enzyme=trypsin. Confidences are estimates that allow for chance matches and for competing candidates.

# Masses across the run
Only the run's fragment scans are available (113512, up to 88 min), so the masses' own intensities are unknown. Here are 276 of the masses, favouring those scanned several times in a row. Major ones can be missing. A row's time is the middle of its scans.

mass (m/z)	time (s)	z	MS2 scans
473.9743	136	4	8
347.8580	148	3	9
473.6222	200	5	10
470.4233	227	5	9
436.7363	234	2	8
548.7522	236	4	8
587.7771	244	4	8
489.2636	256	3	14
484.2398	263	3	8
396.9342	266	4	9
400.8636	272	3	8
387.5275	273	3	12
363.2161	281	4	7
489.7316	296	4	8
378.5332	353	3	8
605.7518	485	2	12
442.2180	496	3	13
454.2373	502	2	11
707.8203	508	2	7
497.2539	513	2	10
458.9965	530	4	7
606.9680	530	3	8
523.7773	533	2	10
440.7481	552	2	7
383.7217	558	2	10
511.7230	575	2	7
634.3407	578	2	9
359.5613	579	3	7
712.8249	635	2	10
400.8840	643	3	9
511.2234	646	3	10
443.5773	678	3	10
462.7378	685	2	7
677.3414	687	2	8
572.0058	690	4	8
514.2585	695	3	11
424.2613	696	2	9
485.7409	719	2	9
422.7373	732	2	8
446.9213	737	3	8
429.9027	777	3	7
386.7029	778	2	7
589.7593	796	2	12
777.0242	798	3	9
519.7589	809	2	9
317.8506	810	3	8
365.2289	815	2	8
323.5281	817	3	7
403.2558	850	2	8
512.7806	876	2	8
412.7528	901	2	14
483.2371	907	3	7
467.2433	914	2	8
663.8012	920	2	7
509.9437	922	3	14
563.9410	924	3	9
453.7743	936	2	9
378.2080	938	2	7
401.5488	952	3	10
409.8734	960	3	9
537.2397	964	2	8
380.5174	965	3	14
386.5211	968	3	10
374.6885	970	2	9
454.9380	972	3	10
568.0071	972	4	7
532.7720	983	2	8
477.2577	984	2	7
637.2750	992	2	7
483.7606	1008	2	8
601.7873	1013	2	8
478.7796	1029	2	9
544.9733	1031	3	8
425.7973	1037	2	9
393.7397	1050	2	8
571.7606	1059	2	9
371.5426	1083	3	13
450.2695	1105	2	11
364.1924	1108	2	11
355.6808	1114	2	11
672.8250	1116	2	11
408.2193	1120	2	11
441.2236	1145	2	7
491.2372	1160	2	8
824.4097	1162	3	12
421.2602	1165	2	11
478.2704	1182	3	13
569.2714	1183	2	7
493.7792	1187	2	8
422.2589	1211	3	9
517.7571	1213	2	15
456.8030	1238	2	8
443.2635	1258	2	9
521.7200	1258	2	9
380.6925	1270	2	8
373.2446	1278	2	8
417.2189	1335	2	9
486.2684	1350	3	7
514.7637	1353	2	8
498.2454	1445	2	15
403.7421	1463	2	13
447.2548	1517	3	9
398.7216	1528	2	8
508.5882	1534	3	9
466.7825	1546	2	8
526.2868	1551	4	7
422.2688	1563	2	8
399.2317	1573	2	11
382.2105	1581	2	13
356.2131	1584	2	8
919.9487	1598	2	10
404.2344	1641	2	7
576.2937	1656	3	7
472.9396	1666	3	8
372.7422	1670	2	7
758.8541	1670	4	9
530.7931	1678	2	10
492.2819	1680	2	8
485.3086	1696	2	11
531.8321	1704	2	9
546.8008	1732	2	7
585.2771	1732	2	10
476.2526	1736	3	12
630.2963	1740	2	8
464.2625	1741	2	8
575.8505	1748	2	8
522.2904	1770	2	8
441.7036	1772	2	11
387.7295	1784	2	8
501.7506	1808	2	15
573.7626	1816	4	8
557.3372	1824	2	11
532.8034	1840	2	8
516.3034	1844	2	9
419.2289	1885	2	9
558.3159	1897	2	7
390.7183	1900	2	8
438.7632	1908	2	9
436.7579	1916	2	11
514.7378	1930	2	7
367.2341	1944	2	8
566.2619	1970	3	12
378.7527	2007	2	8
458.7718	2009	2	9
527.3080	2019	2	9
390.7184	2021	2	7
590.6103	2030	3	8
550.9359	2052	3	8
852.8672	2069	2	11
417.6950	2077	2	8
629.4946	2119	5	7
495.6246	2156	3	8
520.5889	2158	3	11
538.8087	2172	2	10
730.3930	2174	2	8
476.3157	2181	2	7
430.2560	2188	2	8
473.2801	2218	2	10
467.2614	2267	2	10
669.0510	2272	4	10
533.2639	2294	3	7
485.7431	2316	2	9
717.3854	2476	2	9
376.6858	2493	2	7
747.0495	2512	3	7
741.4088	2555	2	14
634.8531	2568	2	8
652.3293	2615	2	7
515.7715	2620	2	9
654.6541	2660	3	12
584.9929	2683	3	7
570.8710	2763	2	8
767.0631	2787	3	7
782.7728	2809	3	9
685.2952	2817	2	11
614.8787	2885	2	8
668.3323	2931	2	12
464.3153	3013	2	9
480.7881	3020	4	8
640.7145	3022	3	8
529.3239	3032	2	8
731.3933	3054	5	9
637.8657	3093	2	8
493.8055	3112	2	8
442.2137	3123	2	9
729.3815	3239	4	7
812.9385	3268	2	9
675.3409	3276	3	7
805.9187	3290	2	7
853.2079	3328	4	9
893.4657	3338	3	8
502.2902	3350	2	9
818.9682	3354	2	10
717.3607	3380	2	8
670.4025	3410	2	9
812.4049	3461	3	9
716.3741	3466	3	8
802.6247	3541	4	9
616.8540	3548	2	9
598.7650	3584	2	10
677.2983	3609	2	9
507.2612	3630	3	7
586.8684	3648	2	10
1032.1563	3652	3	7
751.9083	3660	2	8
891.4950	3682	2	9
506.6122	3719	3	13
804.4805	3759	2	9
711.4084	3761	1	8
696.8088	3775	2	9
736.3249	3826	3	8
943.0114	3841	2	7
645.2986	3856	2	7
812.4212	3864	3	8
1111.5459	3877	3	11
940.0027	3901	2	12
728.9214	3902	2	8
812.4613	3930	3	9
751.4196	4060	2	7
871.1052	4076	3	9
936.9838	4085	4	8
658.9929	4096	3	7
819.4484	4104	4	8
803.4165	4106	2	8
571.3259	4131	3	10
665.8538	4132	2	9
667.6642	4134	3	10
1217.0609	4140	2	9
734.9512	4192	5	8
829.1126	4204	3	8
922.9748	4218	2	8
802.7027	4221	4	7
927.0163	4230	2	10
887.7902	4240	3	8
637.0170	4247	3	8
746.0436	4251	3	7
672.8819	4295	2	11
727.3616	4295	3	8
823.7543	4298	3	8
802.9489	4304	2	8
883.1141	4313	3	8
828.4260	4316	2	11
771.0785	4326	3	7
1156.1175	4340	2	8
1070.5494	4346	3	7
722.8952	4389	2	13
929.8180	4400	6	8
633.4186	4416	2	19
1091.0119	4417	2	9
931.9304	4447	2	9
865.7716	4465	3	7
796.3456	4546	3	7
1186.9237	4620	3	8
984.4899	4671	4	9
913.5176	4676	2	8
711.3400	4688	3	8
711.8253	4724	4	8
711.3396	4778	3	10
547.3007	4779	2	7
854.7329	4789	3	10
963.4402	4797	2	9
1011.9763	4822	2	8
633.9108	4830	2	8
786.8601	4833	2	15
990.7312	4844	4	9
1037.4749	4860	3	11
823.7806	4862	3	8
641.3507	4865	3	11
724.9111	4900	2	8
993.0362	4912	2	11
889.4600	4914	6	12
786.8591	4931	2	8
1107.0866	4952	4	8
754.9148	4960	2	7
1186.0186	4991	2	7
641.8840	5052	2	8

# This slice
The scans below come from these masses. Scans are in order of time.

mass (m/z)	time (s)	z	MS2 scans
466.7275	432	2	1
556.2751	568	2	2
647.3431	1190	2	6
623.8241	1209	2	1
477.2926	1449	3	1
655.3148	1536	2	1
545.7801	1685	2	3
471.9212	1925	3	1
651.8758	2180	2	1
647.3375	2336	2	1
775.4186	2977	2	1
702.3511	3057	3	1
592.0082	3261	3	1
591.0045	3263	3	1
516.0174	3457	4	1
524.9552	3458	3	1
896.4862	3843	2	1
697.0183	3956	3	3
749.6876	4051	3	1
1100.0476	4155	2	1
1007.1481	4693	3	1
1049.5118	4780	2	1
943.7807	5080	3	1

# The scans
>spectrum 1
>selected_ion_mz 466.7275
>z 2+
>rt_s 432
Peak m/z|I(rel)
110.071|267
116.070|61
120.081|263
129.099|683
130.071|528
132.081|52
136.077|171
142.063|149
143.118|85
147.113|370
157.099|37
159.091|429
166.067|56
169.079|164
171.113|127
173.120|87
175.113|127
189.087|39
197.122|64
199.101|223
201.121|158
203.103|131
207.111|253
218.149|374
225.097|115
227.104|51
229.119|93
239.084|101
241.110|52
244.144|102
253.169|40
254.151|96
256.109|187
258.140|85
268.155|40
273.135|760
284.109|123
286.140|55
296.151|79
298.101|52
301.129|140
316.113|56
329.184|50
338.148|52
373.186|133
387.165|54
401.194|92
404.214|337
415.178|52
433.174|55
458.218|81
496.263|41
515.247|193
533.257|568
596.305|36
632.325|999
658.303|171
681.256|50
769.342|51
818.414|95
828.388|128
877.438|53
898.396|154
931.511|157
Fragment assignments: 147.11 y1 +K; 218.15 y2 +A; 404.21 y4 +GE; 533.26 y5 +E; 632.33 y6 +V; 301.13 b2 +NW; 201.12 y2-NH3; 329.18 y3-H2O; 515.25 y5-H2O; 401.19 y7-NH3++; 273.14 a2; 458.22 parent-NH3++; 229.12 VE internal; 286.14 VEG internal; 298.10 EGE-H2O internal; 316.11 EGE internal; 159.09 W immonium
ID: NWVEGEAK
P(correct): 99%

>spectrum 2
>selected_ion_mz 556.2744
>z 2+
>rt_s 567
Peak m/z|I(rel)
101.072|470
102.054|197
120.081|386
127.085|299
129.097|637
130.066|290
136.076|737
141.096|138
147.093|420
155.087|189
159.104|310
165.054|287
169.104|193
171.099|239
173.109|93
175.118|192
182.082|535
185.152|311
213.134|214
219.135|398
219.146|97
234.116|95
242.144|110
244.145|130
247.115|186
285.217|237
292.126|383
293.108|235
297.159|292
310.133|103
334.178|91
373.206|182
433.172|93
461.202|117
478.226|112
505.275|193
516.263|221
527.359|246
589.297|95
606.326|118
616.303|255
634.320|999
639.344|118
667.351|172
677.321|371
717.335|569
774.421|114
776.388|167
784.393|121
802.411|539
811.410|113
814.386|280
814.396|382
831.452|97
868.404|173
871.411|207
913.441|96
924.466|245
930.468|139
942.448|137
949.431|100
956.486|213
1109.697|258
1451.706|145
Fragment assignments: 182.08 y1 +Y; 478.23 y4 +PAQ; 505.28 b4; 634.32 b5 +E; 802.41 b7 +PA; 930.47 b8 +Q; 461.20 y4-NH3; 616.30 b5-H2O; 784.39 b7-H2O; 913.44 b8-NH3; 606.33 a5; 101.07 Q immonium; 102.05 E immonium; 136.08 Y immonium
ID: KYNVEPAQY
P(correct): 98%

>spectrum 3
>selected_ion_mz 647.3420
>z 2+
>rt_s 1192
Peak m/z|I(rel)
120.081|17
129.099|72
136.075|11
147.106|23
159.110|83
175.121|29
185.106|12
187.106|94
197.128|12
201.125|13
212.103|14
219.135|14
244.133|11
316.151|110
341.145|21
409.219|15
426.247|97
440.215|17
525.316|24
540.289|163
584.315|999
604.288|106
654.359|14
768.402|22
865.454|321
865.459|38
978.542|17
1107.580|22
Fragment assignments: 175.12 y1 +R; 426.25 y4 +PPG; 525.32 y5 +V; 654.36 y6 +E; 768.40 y7 +N; 865.45 y8 +P; 978.54 y9 +I; 1107.58 y10 +E; 187.11 b2 +SV; 316.15 b3 +E; 409.22 y4-NH3; 159.11 a2; 341.15 PNE internal; 440.22 PNEV internal
ID: SVEIPNEVPPGR
P(correct): 99%

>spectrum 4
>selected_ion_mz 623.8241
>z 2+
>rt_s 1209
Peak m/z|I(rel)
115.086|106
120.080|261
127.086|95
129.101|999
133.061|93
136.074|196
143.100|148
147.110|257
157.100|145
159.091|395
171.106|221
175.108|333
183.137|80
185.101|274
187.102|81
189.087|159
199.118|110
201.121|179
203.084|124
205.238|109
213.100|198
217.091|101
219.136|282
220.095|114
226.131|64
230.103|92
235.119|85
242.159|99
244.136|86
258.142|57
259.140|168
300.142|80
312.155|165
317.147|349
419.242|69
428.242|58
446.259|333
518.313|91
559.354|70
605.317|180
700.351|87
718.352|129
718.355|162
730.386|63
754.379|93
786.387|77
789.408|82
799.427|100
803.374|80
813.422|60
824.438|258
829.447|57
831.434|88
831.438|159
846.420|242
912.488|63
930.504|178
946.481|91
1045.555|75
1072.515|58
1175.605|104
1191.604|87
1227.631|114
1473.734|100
Fragment assignments: 133.06 y1 +N; 220.10 y2 +S; 317.15 y3 +P; 718.35 b7; 831.43 b8 +I; 930.50 b9 +V; 813.42 b8-H2O; 912.49 b9-H2O
ID: TPVDPHAIVPSN
P(correct): 85%

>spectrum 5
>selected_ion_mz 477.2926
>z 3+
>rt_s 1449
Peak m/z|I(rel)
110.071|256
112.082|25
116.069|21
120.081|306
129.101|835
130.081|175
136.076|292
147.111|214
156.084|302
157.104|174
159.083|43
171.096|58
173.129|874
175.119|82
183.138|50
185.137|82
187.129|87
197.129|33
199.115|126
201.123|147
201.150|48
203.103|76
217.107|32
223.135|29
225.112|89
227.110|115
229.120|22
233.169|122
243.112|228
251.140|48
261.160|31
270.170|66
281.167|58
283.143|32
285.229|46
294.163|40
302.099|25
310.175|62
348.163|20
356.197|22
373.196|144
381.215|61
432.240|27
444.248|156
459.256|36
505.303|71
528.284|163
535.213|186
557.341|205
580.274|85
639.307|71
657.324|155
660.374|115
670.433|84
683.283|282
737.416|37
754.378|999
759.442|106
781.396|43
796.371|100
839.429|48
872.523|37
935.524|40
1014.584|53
Fragment assignments: 175.12 y1 +R; 444.25 y4 +APT; 557.34 y5 +L; 670.43 y6 +I; 660.37 b6; 759.44 b7 +V; 872.52 b8 +I; 356.20 y3-NH3; 270.17 y5-H2O++; 136.08 Y immonium
ID: KVYPTAVILAPTR picked at isotope +1
P(correct): 70%

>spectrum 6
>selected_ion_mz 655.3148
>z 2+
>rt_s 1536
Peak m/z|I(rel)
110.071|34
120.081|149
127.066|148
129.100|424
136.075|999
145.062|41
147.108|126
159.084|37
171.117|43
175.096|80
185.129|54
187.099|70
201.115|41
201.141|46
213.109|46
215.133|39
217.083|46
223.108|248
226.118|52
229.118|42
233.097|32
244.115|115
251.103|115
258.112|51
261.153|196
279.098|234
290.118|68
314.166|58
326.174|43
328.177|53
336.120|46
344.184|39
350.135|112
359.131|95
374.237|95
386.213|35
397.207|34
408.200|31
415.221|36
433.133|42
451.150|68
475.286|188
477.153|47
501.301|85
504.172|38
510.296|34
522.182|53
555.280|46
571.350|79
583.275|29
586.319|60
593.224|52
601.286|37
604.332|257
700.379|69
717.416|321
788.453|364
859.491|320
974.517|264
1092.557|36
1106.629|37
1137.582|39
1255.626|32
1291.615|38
Fragment assignments: 261.15 y2 +NK; 374.24 y3 +L; 475.29 y4 +T; 604.33 y5 +E; 717.42 y6 +I; 788.45 y7 +A; 859.49 y8 +A; 974.52 y9 +D; 1137.58 y10 +Y; 336.12 b3 +GDY; 451.15 b4 +D; 522.18 b5 +A; 593.22 b6 +A; 586.32 y5-H2O; 386.21 y7-NH3++; 433.13 b4-H2O; 504.17 b5-H2O; 145.06 a2; 185.13 AI internal; 251.10 DY-CO internal; 279.10 DY internal; 326.17 IET-H2O internal; 344.18 IET internal; 350.14 YDA internal; 415.22 AIET internal; 136.08 Y immonium
ID: GDYDAAIETLNK
P(correct): 99%

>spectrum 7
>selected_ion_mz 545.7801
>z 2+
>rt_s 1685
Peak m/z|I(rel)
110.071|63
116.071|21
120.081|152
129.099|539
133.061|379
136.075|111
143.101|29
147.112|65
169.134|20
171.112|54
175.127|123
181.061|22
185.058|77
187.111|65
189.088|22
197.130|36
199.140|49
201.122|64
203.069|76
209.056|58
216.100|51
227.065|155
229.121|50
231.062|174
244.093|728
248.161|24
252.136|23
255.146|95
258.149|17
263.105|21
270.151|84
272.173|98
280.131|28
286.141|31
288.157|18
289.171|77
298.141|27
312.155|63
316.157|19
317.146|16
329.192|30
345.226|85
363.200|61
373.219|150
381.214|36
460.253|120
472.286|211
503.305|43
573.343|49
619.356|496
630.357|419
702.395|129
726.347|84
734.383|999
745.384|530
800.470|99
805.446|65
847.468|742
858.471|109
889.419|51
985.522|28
Fragment assignments: 272.17 y2 +PR; 373.22 y3 +T; 472.29 y4 +V; 619.36 y5 +F; 734.38 y6 +D; 847.47 y7 +I; 244.09 b2 +DQ; 255.15 y2-NH3; 227.07 b2-NH3; 216.10 a2; 201.12 VT internal; 229.12 ID internal; 263.11 DF internal; 120.08 F immonium
ID: DQIDFVTPR
P(correct): 99%

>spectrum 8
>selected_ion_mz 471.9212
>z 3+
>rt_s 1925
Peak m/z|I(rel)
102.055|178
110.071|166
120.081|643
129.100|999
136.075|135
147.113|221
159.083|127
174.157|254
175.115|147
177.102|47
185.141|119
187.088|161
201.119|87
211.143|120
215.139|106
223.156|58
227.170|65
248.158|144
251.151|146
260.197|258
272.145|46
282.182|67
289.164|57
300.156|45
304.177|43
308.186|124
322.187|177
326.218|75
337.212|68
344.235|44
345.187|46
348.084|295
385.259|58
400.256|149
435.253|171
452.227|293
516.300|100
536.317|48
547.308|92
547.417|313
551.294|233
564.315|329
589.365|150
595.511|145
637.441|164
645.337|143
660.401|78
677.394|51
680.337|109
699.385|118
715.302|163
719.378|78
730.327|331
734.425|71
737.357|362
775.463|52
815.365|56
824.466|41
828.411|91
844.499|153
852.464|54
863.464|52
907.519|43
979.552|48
Fragment assignments: 289.16 y2 +NR; 452.23 y3 +Y; 551.29 y4 +V; 680.34 y5 +E; 737.36 y6 +G; 251.15 b2 +HL; 322.19 b3 +A; 564.32 b5 +LE; 677.39 b6 +I; 734.43 b7 +G; 863.46 b8 +E; 304.18 b3-H2O; 223.16 a2; 536.32 a5; 300.16 EIG internal; 102.06 E immonium; 110.07 H immonium; 136.08 Y immonium
ID: HLALEIGEVYNR
P(correct): 99%

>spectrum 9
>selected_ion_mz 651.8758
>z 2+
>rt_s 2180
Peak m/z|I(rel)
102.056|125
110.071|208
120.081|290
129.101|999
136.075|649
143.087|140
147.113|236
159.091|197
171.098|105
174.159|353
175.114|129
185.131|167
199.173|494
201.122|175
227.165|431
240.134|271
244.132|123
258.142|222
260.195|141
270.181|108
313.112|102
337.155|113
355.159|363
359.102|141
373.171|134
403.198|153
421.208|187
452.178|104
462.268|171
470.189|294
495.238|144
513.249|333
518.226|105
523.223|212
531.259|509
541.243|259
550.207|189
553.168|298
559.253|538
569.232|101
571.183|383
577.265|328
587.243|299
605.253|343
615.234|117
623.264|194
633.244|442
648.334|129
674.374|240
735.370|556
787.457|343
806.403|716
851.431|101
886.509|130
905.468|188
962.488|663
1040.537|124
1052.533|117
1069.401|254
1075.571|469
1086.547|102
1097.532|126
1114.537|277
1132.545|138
Fragment assignments: 462.27 y4; 648.33 y6 +AD; 735.37 y7 +S; 806.40 y8 +A; 905.47 y9 +V; 962.49 y10 +G; 1075.57 y11 +L
ID: LLLGVASADTSVR picked at isotope +1
P(correct): 99%

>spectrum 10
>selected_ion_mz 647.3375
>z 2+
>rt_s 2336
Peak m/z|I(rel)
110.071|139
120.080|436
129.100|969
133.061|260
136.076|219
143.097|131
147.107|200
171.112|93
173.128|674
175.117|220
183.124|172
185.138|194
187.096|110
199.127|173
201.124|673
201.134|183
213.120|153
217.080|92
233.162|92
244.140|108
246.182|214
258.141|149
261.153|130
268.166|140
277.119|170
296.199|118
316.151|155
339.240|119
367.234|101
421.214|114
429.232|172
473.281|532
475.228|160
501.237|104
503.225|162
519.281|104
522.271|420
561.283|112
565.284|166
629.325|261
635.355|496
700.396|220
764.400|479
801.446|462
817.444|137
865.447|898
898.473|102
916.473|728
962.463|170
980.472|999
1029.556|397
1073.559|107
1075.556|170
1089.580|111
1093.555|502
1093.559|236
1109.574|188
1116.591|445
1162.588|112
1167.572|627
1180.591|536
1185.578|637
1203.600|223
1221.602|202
Fragment assignments: 175.12 y1 +R; 522.27 y4 +TM[Oxidation]V; 635.36 y5 +L; 764.40 y6 +E; 865.45 y7 +T; 980.47 y8 +D; 1093.56 y9 +L; 1180.59 y10 +S; 201.12 b2 +IS; 429.23 b4 +LD; 700.40 y6-CH4SO; 801.45 y7-CH4SO; 916.47 y8-CH4SO; 962.46 y8-H2O; 1029.56 y9-CH4SO; 1075.56 y9-H2O; 1116.59 y10-CH4SO; 1162.59 y10-H2O; 296.20 b3-H2O; 173.13 a2; 316.15 SLD internal
ID: ISLDTELTM[Oxidation]VR
P(correct): 99%

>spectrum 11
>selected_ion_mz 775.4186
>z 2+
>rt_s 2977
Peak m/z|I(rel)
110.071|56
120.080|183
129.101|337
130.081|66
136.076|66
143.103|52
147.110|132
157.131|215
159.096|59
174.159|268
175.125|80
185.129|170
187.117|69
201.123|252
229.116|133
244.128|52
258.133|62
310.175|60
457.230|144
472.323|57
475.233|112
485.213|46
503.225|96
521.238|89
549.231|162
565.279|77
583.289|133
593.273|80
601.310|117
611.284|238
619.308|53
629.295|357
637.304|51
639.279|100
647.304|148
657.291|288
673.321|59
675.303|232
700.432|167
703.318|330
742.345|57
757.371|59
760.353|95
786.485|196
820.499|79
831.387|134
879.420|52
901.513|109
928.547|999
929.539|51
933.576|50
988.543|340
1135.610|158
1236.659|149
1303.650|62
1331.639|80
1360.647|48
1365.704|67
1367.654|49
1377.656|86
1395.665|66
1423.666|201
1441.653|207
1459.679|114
Fragment assignments: 786.49 y7; 901.51 y8 +D; 988.54 y9 +S; 1135.61 y10 +F; 1236.66 y11 +T; 1365.70 y12 +E; 185.13 b2 +AI; 120.08 F immonium
ID: AIETFSDGSLIQLR
P(correct): 90%

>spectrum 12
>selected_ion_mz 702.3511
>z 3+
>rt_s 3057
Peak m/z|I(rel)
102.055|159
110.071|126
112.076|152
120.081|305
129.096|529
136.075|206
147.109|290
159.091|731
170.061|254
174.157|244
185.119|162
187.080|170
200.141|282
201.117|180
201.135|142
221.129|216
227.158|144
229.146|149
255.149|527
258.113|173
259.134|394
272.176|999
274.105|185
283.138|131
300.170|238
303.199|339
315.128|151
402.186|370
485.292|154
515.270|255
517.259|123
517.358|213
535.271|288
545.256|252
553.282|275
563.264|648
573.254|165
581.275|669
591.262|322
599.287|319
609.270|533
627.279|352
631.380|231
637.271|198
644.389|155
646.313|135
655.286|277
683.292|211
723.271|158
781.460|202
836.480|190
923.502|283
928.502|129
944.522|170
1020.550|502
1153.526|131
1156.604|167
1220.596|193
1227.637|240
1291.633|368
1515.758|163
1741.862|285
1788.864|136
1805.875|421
Fragment assignments: 303.20 y2 +K[Formyl]K; 644.39 y5 +ELV; 781.46 y6 +H; 944.52 y7 +Y; 1220.60 y9 +EM[Oxidation]; 1291.63 y10 +A; 646.31 y10++; 1805.88 y15; 300.17 b2 +WL; 1156.60 y9-CH4SO; 1227.64 y10-CH4SO; 1515.76 y12-NH3; 1741.86 y15-CH4SO; 1788.86 y15-NH3; 272.18 a2; 274.11 SGE internal; 315.13 GEQ internal; 102.06 E immonium; 110.07 H immonium; 136.08 Y immonium; 159.09 W immonium
ID: WLSGEQLAEM[Oxidation]YHELVK[Formyl]K
P(correct): 40%

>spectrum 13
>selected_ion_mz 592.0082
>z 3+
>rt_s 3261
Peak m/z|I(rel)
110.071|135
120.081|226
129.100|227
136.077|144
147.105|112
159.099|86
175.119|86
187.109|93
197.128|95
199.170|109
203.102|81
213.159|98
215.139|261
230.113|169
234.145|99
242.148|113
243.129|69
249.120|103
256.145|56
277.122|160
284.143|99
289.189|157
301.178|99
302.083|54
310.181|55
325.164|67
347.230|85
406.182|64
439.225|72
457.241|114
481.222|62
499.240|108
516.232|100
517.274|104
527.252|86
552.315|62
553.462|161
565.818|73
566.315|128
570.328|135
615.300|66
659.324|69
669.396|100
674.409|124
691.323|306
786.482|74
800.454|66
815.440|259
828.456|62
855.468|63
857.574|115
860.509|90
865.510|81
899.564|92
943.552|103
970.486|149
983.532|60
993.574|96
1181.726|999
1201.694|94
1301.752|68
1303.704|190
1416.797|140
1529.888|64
Fragment assignments: 234.15 y2 +SK; 347.23 y3 +L; 865.51 y7; 993.57 y8 +Q; 565.82 y9++ +H; 215.14 a2; 110.07 H immonium; 136.08 Y immonium; 566.32 y9++ isotope
ID: ELLITAHQYLIELSK picked at isotope +3
P(correct): 70%

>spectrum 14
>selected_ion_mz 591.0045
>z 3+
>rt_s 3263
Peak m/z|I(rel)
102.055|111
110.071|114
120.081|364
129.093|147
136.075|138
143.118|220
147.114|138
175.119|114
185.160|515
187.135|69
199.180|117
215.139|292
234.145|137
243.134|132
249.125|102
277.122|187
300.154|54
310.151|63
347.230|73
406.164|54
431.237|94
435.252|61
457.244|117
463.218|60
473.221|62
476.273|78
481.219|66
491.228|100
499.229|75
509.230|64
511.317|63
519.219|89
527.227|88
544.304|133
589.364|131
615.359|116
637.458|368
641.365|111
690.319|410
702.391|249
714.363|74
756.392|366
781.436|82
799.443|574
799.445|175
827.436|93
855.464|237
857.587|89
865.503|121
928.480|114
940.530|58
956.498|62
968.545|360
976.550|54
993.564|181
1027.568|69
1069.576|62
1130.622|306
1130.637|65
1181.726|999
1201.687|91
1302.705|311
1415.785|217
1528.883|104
Fragment assignments: 147.11 y1 +K; 234.15 y2 +S; 347.23 y3 +L; 476.27 y4 +E; 589.36 y5 +I; 865.50 y7 +YL; 993.56 y8 +Q; 1130.62 y9 +H; 1302.71 y11 +TA; 1415.79 y12 +I; 1528.88 y13 +L; 243.13 b2 +EL; 1069.58 b9; 976.55 y8-NH3; 102.06 a1; 215.14 a2; 310.15 TAH internal; 110.07 H immonium; 136.08 Y immonium
ID: ELLITAHQYLIELSK
P(correct): 99%

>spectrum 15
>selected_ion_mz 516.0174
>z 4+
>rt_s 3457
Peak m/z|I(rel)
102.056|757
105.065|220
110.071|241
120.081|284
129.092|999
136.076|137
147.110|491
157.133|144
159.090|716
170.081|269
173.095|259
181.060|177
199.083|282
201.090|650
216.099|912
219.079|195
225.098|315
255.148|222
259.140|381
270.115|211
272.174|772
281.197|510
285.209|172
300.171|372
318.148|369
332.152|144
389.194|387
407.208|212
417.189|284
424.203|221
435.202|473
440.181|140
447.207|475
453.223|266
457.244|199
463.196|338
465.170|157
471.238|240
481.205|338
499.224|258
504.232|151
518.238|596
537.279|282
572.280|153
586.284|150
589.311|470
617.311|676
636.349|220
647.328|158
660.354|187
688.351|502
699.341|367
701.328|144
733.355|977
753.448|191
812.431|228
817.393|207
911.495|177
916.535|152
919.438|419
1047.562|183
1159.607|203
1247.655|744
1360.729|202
Fragment assignments: 753.45 y6; 916.54 y7 +Y; 1047.56 y8 +M; 1247.66 y10 +AE; 1360.73 y11 +L; 300.17 b2 +WL; 701.33 b6; 272.17 a2; 102.06 E immonium; 110.07 H immonium; 136.08 Y immonium; 159.09 W immonium
ID: WLSGEQLAEMYHELVKK
P(correct): 90%
Looks chimeric with: SHVNVVVIGHVDSGK [z=3] - 225.10 b2; 537.28 b5; 636.35 b6; 699.34 y7; 812.43 y8; 911.50 y9

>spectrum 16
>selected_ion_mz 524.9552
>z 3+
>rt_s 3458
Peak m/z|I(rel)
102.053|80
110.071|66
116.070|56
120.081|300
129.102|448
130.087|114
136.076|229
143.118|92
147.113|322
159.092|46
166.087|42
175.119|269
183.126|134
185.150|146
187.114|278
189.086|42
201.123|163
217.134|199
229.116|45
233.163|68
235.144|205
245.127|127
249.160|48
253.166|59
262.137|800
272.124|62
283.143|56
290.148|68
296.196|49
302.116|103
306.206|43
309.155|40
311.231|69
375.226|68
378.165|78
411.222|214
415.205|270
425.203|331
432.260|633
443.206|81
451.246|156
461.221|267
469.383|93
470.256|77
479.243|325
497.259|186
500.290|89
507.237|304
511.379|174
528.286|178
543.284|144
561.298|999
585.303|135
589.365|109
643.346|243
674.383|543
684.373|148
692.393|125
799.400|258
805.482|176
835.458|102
Fragment assignments: 175.12 y1 +R; 432.26 y4 +GSL; 561.30 y5 +E; 674.38 y6 +I; 302.12 b3 +GPM[Oxidation]; 415.21 b4 +I; 528.29 b5 +I; 585.30 b6 +G; 684.37 b7 +V; 799.40 b8 +D; 543.28 y5-H2O; 500.29 a5; 272.12 GVD internal
ID: GPM[Oxidation]IIGVDVIEGSLR picked at isotope +1
P(correct): 80%
Next best: GP[Oxidation]MIIGVDVIEGSLR picked at isotope +1, probability 20%
Too few site-determining ions to place the modification firmly.

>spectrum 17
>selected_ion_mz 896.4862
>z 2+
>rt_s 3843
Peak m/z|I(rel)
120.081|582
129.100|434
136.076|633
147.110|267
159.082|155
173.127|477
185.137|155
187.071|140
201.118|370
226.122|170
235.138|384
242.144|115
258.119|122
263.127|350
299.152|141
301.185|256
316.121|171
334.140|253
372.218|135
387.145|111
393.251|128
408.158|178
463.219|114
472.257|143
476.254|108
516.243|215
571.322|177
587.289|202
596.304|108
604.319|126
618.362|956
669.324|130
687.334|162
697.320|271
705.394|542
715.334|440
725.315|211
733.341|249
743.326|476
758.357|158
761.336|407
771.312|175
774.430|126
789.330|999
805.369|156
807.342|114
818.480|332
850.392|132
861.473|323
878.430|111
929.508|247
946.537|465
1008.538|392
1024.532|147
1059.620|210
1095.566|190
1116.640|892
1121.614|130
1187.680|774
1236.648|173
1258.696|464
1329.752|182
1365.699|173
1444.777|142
Fragment assignments: 393.25 y3 +FVK; 618.36 y5 +PQ; 705.39 y6 +S; 818.48 y7 +L; 946.54 y8 +Q; 1059.62 y9 +I; 1116.64 y10 +G; 1187.68 y11 +A; 1329.75 y13 +AA; 1444.78 y14 +D; 463.22 b4; 929.51 y8-NH3; 516.24 b5-H2O; 587.29 b6-H2O; 715.33 b8-H2O; 173.13 a2; 187.07 DA internal; 334.14 FDA internal; 472.26 PQFV internal; 120.08 F immonium
ID: SIFDAAAGIQLSPQFVK
P(correct): 99%

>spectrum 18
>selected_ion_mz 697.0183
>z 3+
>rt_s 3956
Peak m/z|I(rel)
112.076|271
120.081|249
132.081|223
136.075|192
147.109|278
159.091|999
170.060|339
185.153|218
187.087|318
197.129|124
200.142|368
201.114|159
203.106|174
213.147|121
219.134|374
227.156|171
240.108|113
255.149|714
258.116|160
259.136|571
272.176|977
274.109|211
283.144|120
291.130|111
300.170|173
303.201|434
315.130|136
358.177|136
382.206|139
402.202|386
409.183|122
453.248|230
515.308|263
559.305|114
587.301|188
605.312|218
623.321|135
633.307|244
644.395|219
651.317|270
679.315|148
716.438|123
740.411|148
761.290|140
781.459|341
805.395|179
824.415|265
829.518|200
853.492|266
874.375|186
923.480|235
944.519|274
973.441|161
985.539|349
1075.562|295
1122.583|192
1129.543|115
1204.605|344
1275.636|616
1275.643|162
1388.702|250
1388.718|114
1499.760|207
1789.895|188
Against scan 15, the neutral mass is about 27.99 Da heavier. The peaks in common include scan 15's b2. Shifted by that mass: scan 15's y7 to 944.52, y8 to 1075.56, y10 to 1275.64, y11 to 1388.72.
Fragment assignments: 303.20 y2 +K[Formyl]K; 644.40 y5 +ELV; 781.46 y6 +H; 944.52 y7 +Y; 1075.56 y8 +M; 1204.61 y9 +E; 1275.64 y10 +A; 1388.72 y11 +L; 1789.90 y15; 300.17 b2 +WL; 1499.76 y12-NH3; 272.18 a2; 315.13 GEQ internal; 136.08 Y immonium; 159.09 W immonium
ID: WLSGEQLAEMYHELVK[Formyl]K
P(correct): 90%

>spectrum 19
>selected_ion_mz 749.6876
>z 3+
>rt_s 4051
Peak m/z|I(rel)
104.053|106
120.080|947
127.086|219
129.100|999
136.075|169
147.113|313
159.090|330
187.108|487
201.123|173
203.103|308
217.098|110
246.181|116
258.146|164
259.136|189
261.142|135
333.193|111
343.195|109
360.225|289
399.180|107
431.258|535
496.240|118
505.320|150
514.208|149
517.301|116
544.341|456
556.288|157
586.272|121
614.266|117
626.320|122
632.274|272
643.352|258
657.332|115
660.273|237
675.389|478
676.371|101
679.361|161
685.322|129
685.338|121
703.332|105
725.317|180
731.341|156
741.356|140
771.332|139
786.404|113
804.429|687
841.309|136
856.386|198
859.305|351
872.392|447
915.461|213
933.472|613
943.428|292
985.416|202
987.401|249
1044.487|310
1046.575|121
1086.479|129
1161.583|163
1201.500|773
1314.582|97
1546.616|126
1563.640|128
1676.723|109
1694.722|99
Fragment assignments: 147.11 y1 +K; 246.18 y2 +V; 360.23 y3 +N; 431.26 y4 +A; 544.34 y5 +L; 675.39 y6 +M; 804.43 y7 +E; 933.47 y8 +E; 1161.58 y10 +DL; 343.20 b3 +DVK; 626.32 b5 +PW; 741.36 b6 +D; 856.39 b7 +D; 985.42 b8 +E; 1086.48 b9 +T; 1201.50 b10 +D; 1314.58 b11 +L; 129.10 y1-H2O; 915.46 y8-H2O; 187.11 a2; 104.05 M immonium; 159.09 W immonium
ID: DVKPWDDETDLEEMLANVK
P(correct): 99%

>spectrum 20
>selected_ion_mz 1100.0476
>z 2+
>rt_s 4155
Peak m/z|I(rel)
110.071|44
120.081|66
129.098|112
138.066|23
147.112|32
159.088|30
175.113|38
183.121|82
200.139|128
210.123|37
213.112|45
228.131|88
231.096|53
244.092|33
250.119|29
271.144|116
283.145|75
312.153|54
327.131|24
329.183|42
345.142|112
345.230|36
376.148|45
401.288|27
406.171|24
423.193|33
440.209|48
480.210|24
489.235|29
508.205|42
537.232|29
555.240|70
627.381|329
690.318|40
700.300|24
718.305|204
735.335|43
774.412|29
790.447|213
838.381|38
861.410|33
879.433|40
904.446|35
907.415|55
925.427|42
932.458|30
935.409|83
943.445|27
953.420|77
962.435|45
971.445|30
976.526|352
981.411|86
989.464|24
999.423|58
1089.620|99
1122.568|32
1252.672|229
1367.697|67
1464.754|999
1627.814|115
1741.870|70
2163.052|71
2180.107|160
Fragment assignments: 401.29 y3 +ILR; 627.38 y5 +PE; 790.45 y6 +Y; 976.53 y7 +W; 1089.62 y8 +I; 1252.67 y9 +Y; 1367.70 y10 +D; 1464.75 y11 +P; 1627.81 y12 +Y; 1741.87 y13 +N; 228.13 b2 +QV; 329.18 b3 +T; 735.34 b6 +ENY; 210.12 b2-H2O; 312.15 b3-NH3; 440.21 b4-H2O; 555.24 b5-NH3; 718.31 b6-NH3; 200.14 a2; 231.10 TE internal; 244.09 EN internal; 327.13 TEN-H2O internal; 345.14 TEN internal; 376.15 YPD internal; 489.24 PDYI internal; 508.21 TENY internal; 838.38 PDYIWY internal
ID: QVTENYPDYIWYPEILR
P(correct): 90%

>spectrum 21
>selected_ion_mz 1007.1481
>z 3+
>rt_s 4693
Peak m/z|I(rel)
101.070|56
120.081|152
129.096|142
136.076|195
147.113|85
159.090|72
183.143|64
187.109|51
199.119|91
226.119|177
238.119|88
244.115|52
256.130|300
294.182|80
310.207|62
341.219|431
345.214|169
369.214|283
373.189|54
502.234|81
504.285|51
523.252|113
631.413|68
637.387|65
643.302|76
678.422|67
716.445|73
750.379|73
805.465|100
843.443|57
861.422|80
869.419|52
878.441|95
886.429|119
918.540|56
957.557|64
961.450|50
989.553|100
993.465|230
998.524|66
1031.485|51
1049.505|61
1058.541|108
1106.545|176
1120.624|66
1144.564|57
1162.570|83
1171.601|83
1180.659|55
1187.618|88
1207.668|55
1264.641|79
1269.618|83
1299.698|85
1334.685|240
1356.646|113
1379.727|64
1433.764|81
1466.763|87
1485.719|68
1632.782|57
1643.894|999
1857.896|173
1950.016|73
Fragment assignments: 147.11 y1 +K; 294.18 y2 +F; 523.25 y4 +ND; 750.38 y6 +NI; 878.44 y7 +Q; 993.47 y8 +D; 1106.55 y9 +I; 1269.62 y10 +Y; 1356.65 y11 +S; 1632.78 y13 +FE; 1857.90 y15 +PQ; 643.30 b6; 886.43 b9 +SGV; 1049.51 b10 +Y; 1162.57 b11 +L; 861.42 y7-NH3; 1031.49 b10-H2O; 1144.56 b11-H2O; 373.19 PQF internal; 502.23 PQFE internal; 101.07 Q immonium; 120.08 F immonium; 136.08 Y immonium
ID: ATQENVSGVYLPQFESYIDQNINDFK
P(correct): 99%

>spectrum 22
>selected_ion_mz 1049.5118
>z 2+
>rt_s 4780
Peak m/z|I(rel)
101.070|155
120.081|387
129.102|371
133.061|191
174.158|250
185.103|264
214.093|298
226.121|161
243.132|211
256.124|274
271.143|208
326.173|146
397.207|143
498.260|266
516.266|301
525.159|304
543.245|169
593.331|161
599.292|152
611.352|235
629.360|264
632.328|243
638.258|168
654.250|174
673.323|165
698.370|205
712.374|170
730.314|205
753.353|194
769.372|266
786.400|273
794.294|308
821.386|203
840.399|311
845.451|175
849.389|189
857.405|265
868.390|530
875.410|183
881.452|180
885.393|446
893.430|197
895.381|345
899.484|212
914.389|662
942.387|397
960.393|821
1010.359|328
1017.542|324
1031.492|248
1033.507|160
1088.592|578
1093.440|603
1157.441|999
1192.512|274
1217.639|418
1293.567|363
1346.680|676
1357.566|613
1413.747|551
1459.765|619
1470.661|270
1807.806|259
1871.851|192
Fragment assignments: 632.33 y5; 1088.59 y9; 1217.64 y10 +E; 1346.68 y11 +E; 1459.77 y12 +L; 525.16 b4; 638.26 b5 +I; 893.43 y15-NH3++; 120.08 F immonium
ID: FM[Oxidation]DDILEETELLNELTR picked at isotope +1
P(correct): 85%

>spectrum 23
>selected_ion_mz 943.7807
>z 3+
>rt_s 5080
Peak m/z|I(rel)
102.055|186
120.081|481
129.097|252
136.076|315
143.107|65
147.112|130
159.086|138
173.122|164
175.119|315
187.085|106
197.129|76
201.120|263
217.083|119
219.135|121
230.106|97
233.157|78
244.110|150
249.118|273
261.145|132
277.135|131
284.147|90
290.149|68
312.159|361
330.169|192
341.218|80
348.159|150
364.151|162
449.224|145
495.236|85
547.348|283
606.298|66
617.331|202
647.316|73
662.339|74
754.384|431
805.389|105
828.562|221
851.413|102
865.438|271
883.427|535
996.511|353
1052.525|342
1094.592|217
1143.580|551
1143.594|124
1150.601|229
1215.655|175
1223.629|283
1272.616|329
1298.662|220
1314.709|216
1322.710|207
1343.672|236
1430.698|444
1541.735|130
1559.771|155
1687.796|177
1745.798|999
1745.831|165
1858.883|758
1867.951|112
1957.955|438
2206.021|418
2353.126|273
Fragment assignments: 175.12 y1 +R; 290.15 y2 +D; 617.33 y5 +DIV; 754.38 y6 +H; 883.43 y7 +E; 996.51 y8 +I; 1143.58 y9 +F; 1272.62 y10 +E; 1343.67 y11 +A; 1430.70 y12 +S; 1745.80 y15 +GEE; 1858.88 y16 +L; 1957.96 y17 +V; 2206.02 y19 +TM[Oxidation]; 2353.13 y20 +F; 201.12 b2 +LS; 330.17 b3 +E; 1541.74 y13-H2O; 312.16 b3-H2O; 606.30 b5-H2O; 217.08 SE internal; 348.16 TM[Oxidation]V internal; 364.15 SEF internal; 102.06 E immonium; 120.08 F immonium
ID: LSEFFTM[Oxidation]VLGEESAEFIEHDIVDR
P(correct): 99%

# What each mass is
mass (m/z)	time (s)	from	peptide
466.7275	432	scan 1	NWVEGEAK
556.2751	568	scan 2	KYNVEPAQY
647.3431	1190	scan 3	SVEIPNEVPPGR
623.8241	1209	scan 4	TPVDPHAIVPSN
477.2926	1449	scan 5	KVYPTAVILAPTR picked at isotope +1 (uncertain)
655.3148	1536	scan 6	GDYDAAIETLNK
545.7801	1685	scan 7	DQIDFVTPR
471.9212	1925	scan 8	HLALEIGEVYNR
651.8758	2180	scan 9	LLLGVASADTSVR picked at isotope +1
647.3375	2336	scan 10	ISLDTELTM[Oxidation]VR
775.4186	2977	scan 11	AIETFSDGSLIQLR
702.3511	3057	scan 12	WLSGEQLAEM[Oxidation]YHELVK[Formyl]K (only a guess)
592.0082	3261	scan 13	ELLITAHQYLIELSK picked at isotope +3 (uncertain)
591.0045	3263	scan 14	ELLITAHQYLIELSK
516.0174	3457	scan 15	WLSGEQLAEMYHELVKK
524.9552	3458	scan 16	GPM[Oxidation]IIGVDVIEGSLR picked at isotope +1 (site uncertain)
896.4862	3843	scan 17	SIFDAAAGIQLSPQFVK
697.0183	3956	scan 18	WLSGEQLAEMYHELVK[Formyl]K
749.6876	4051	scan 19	DVKPWDDETDLEEMLANVK
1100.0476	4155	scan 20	QVTENYPDYIWYPEILR
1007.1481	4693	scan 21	ATQENVSGVYLPQFESYIDQNINDFK
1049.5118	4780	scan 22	FM[Oxidation]DDILEETELLNELTR picked at isotope +1
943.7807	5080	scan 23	LSEFFTM[Oxidation]VLGEESAEFIEHDIVDR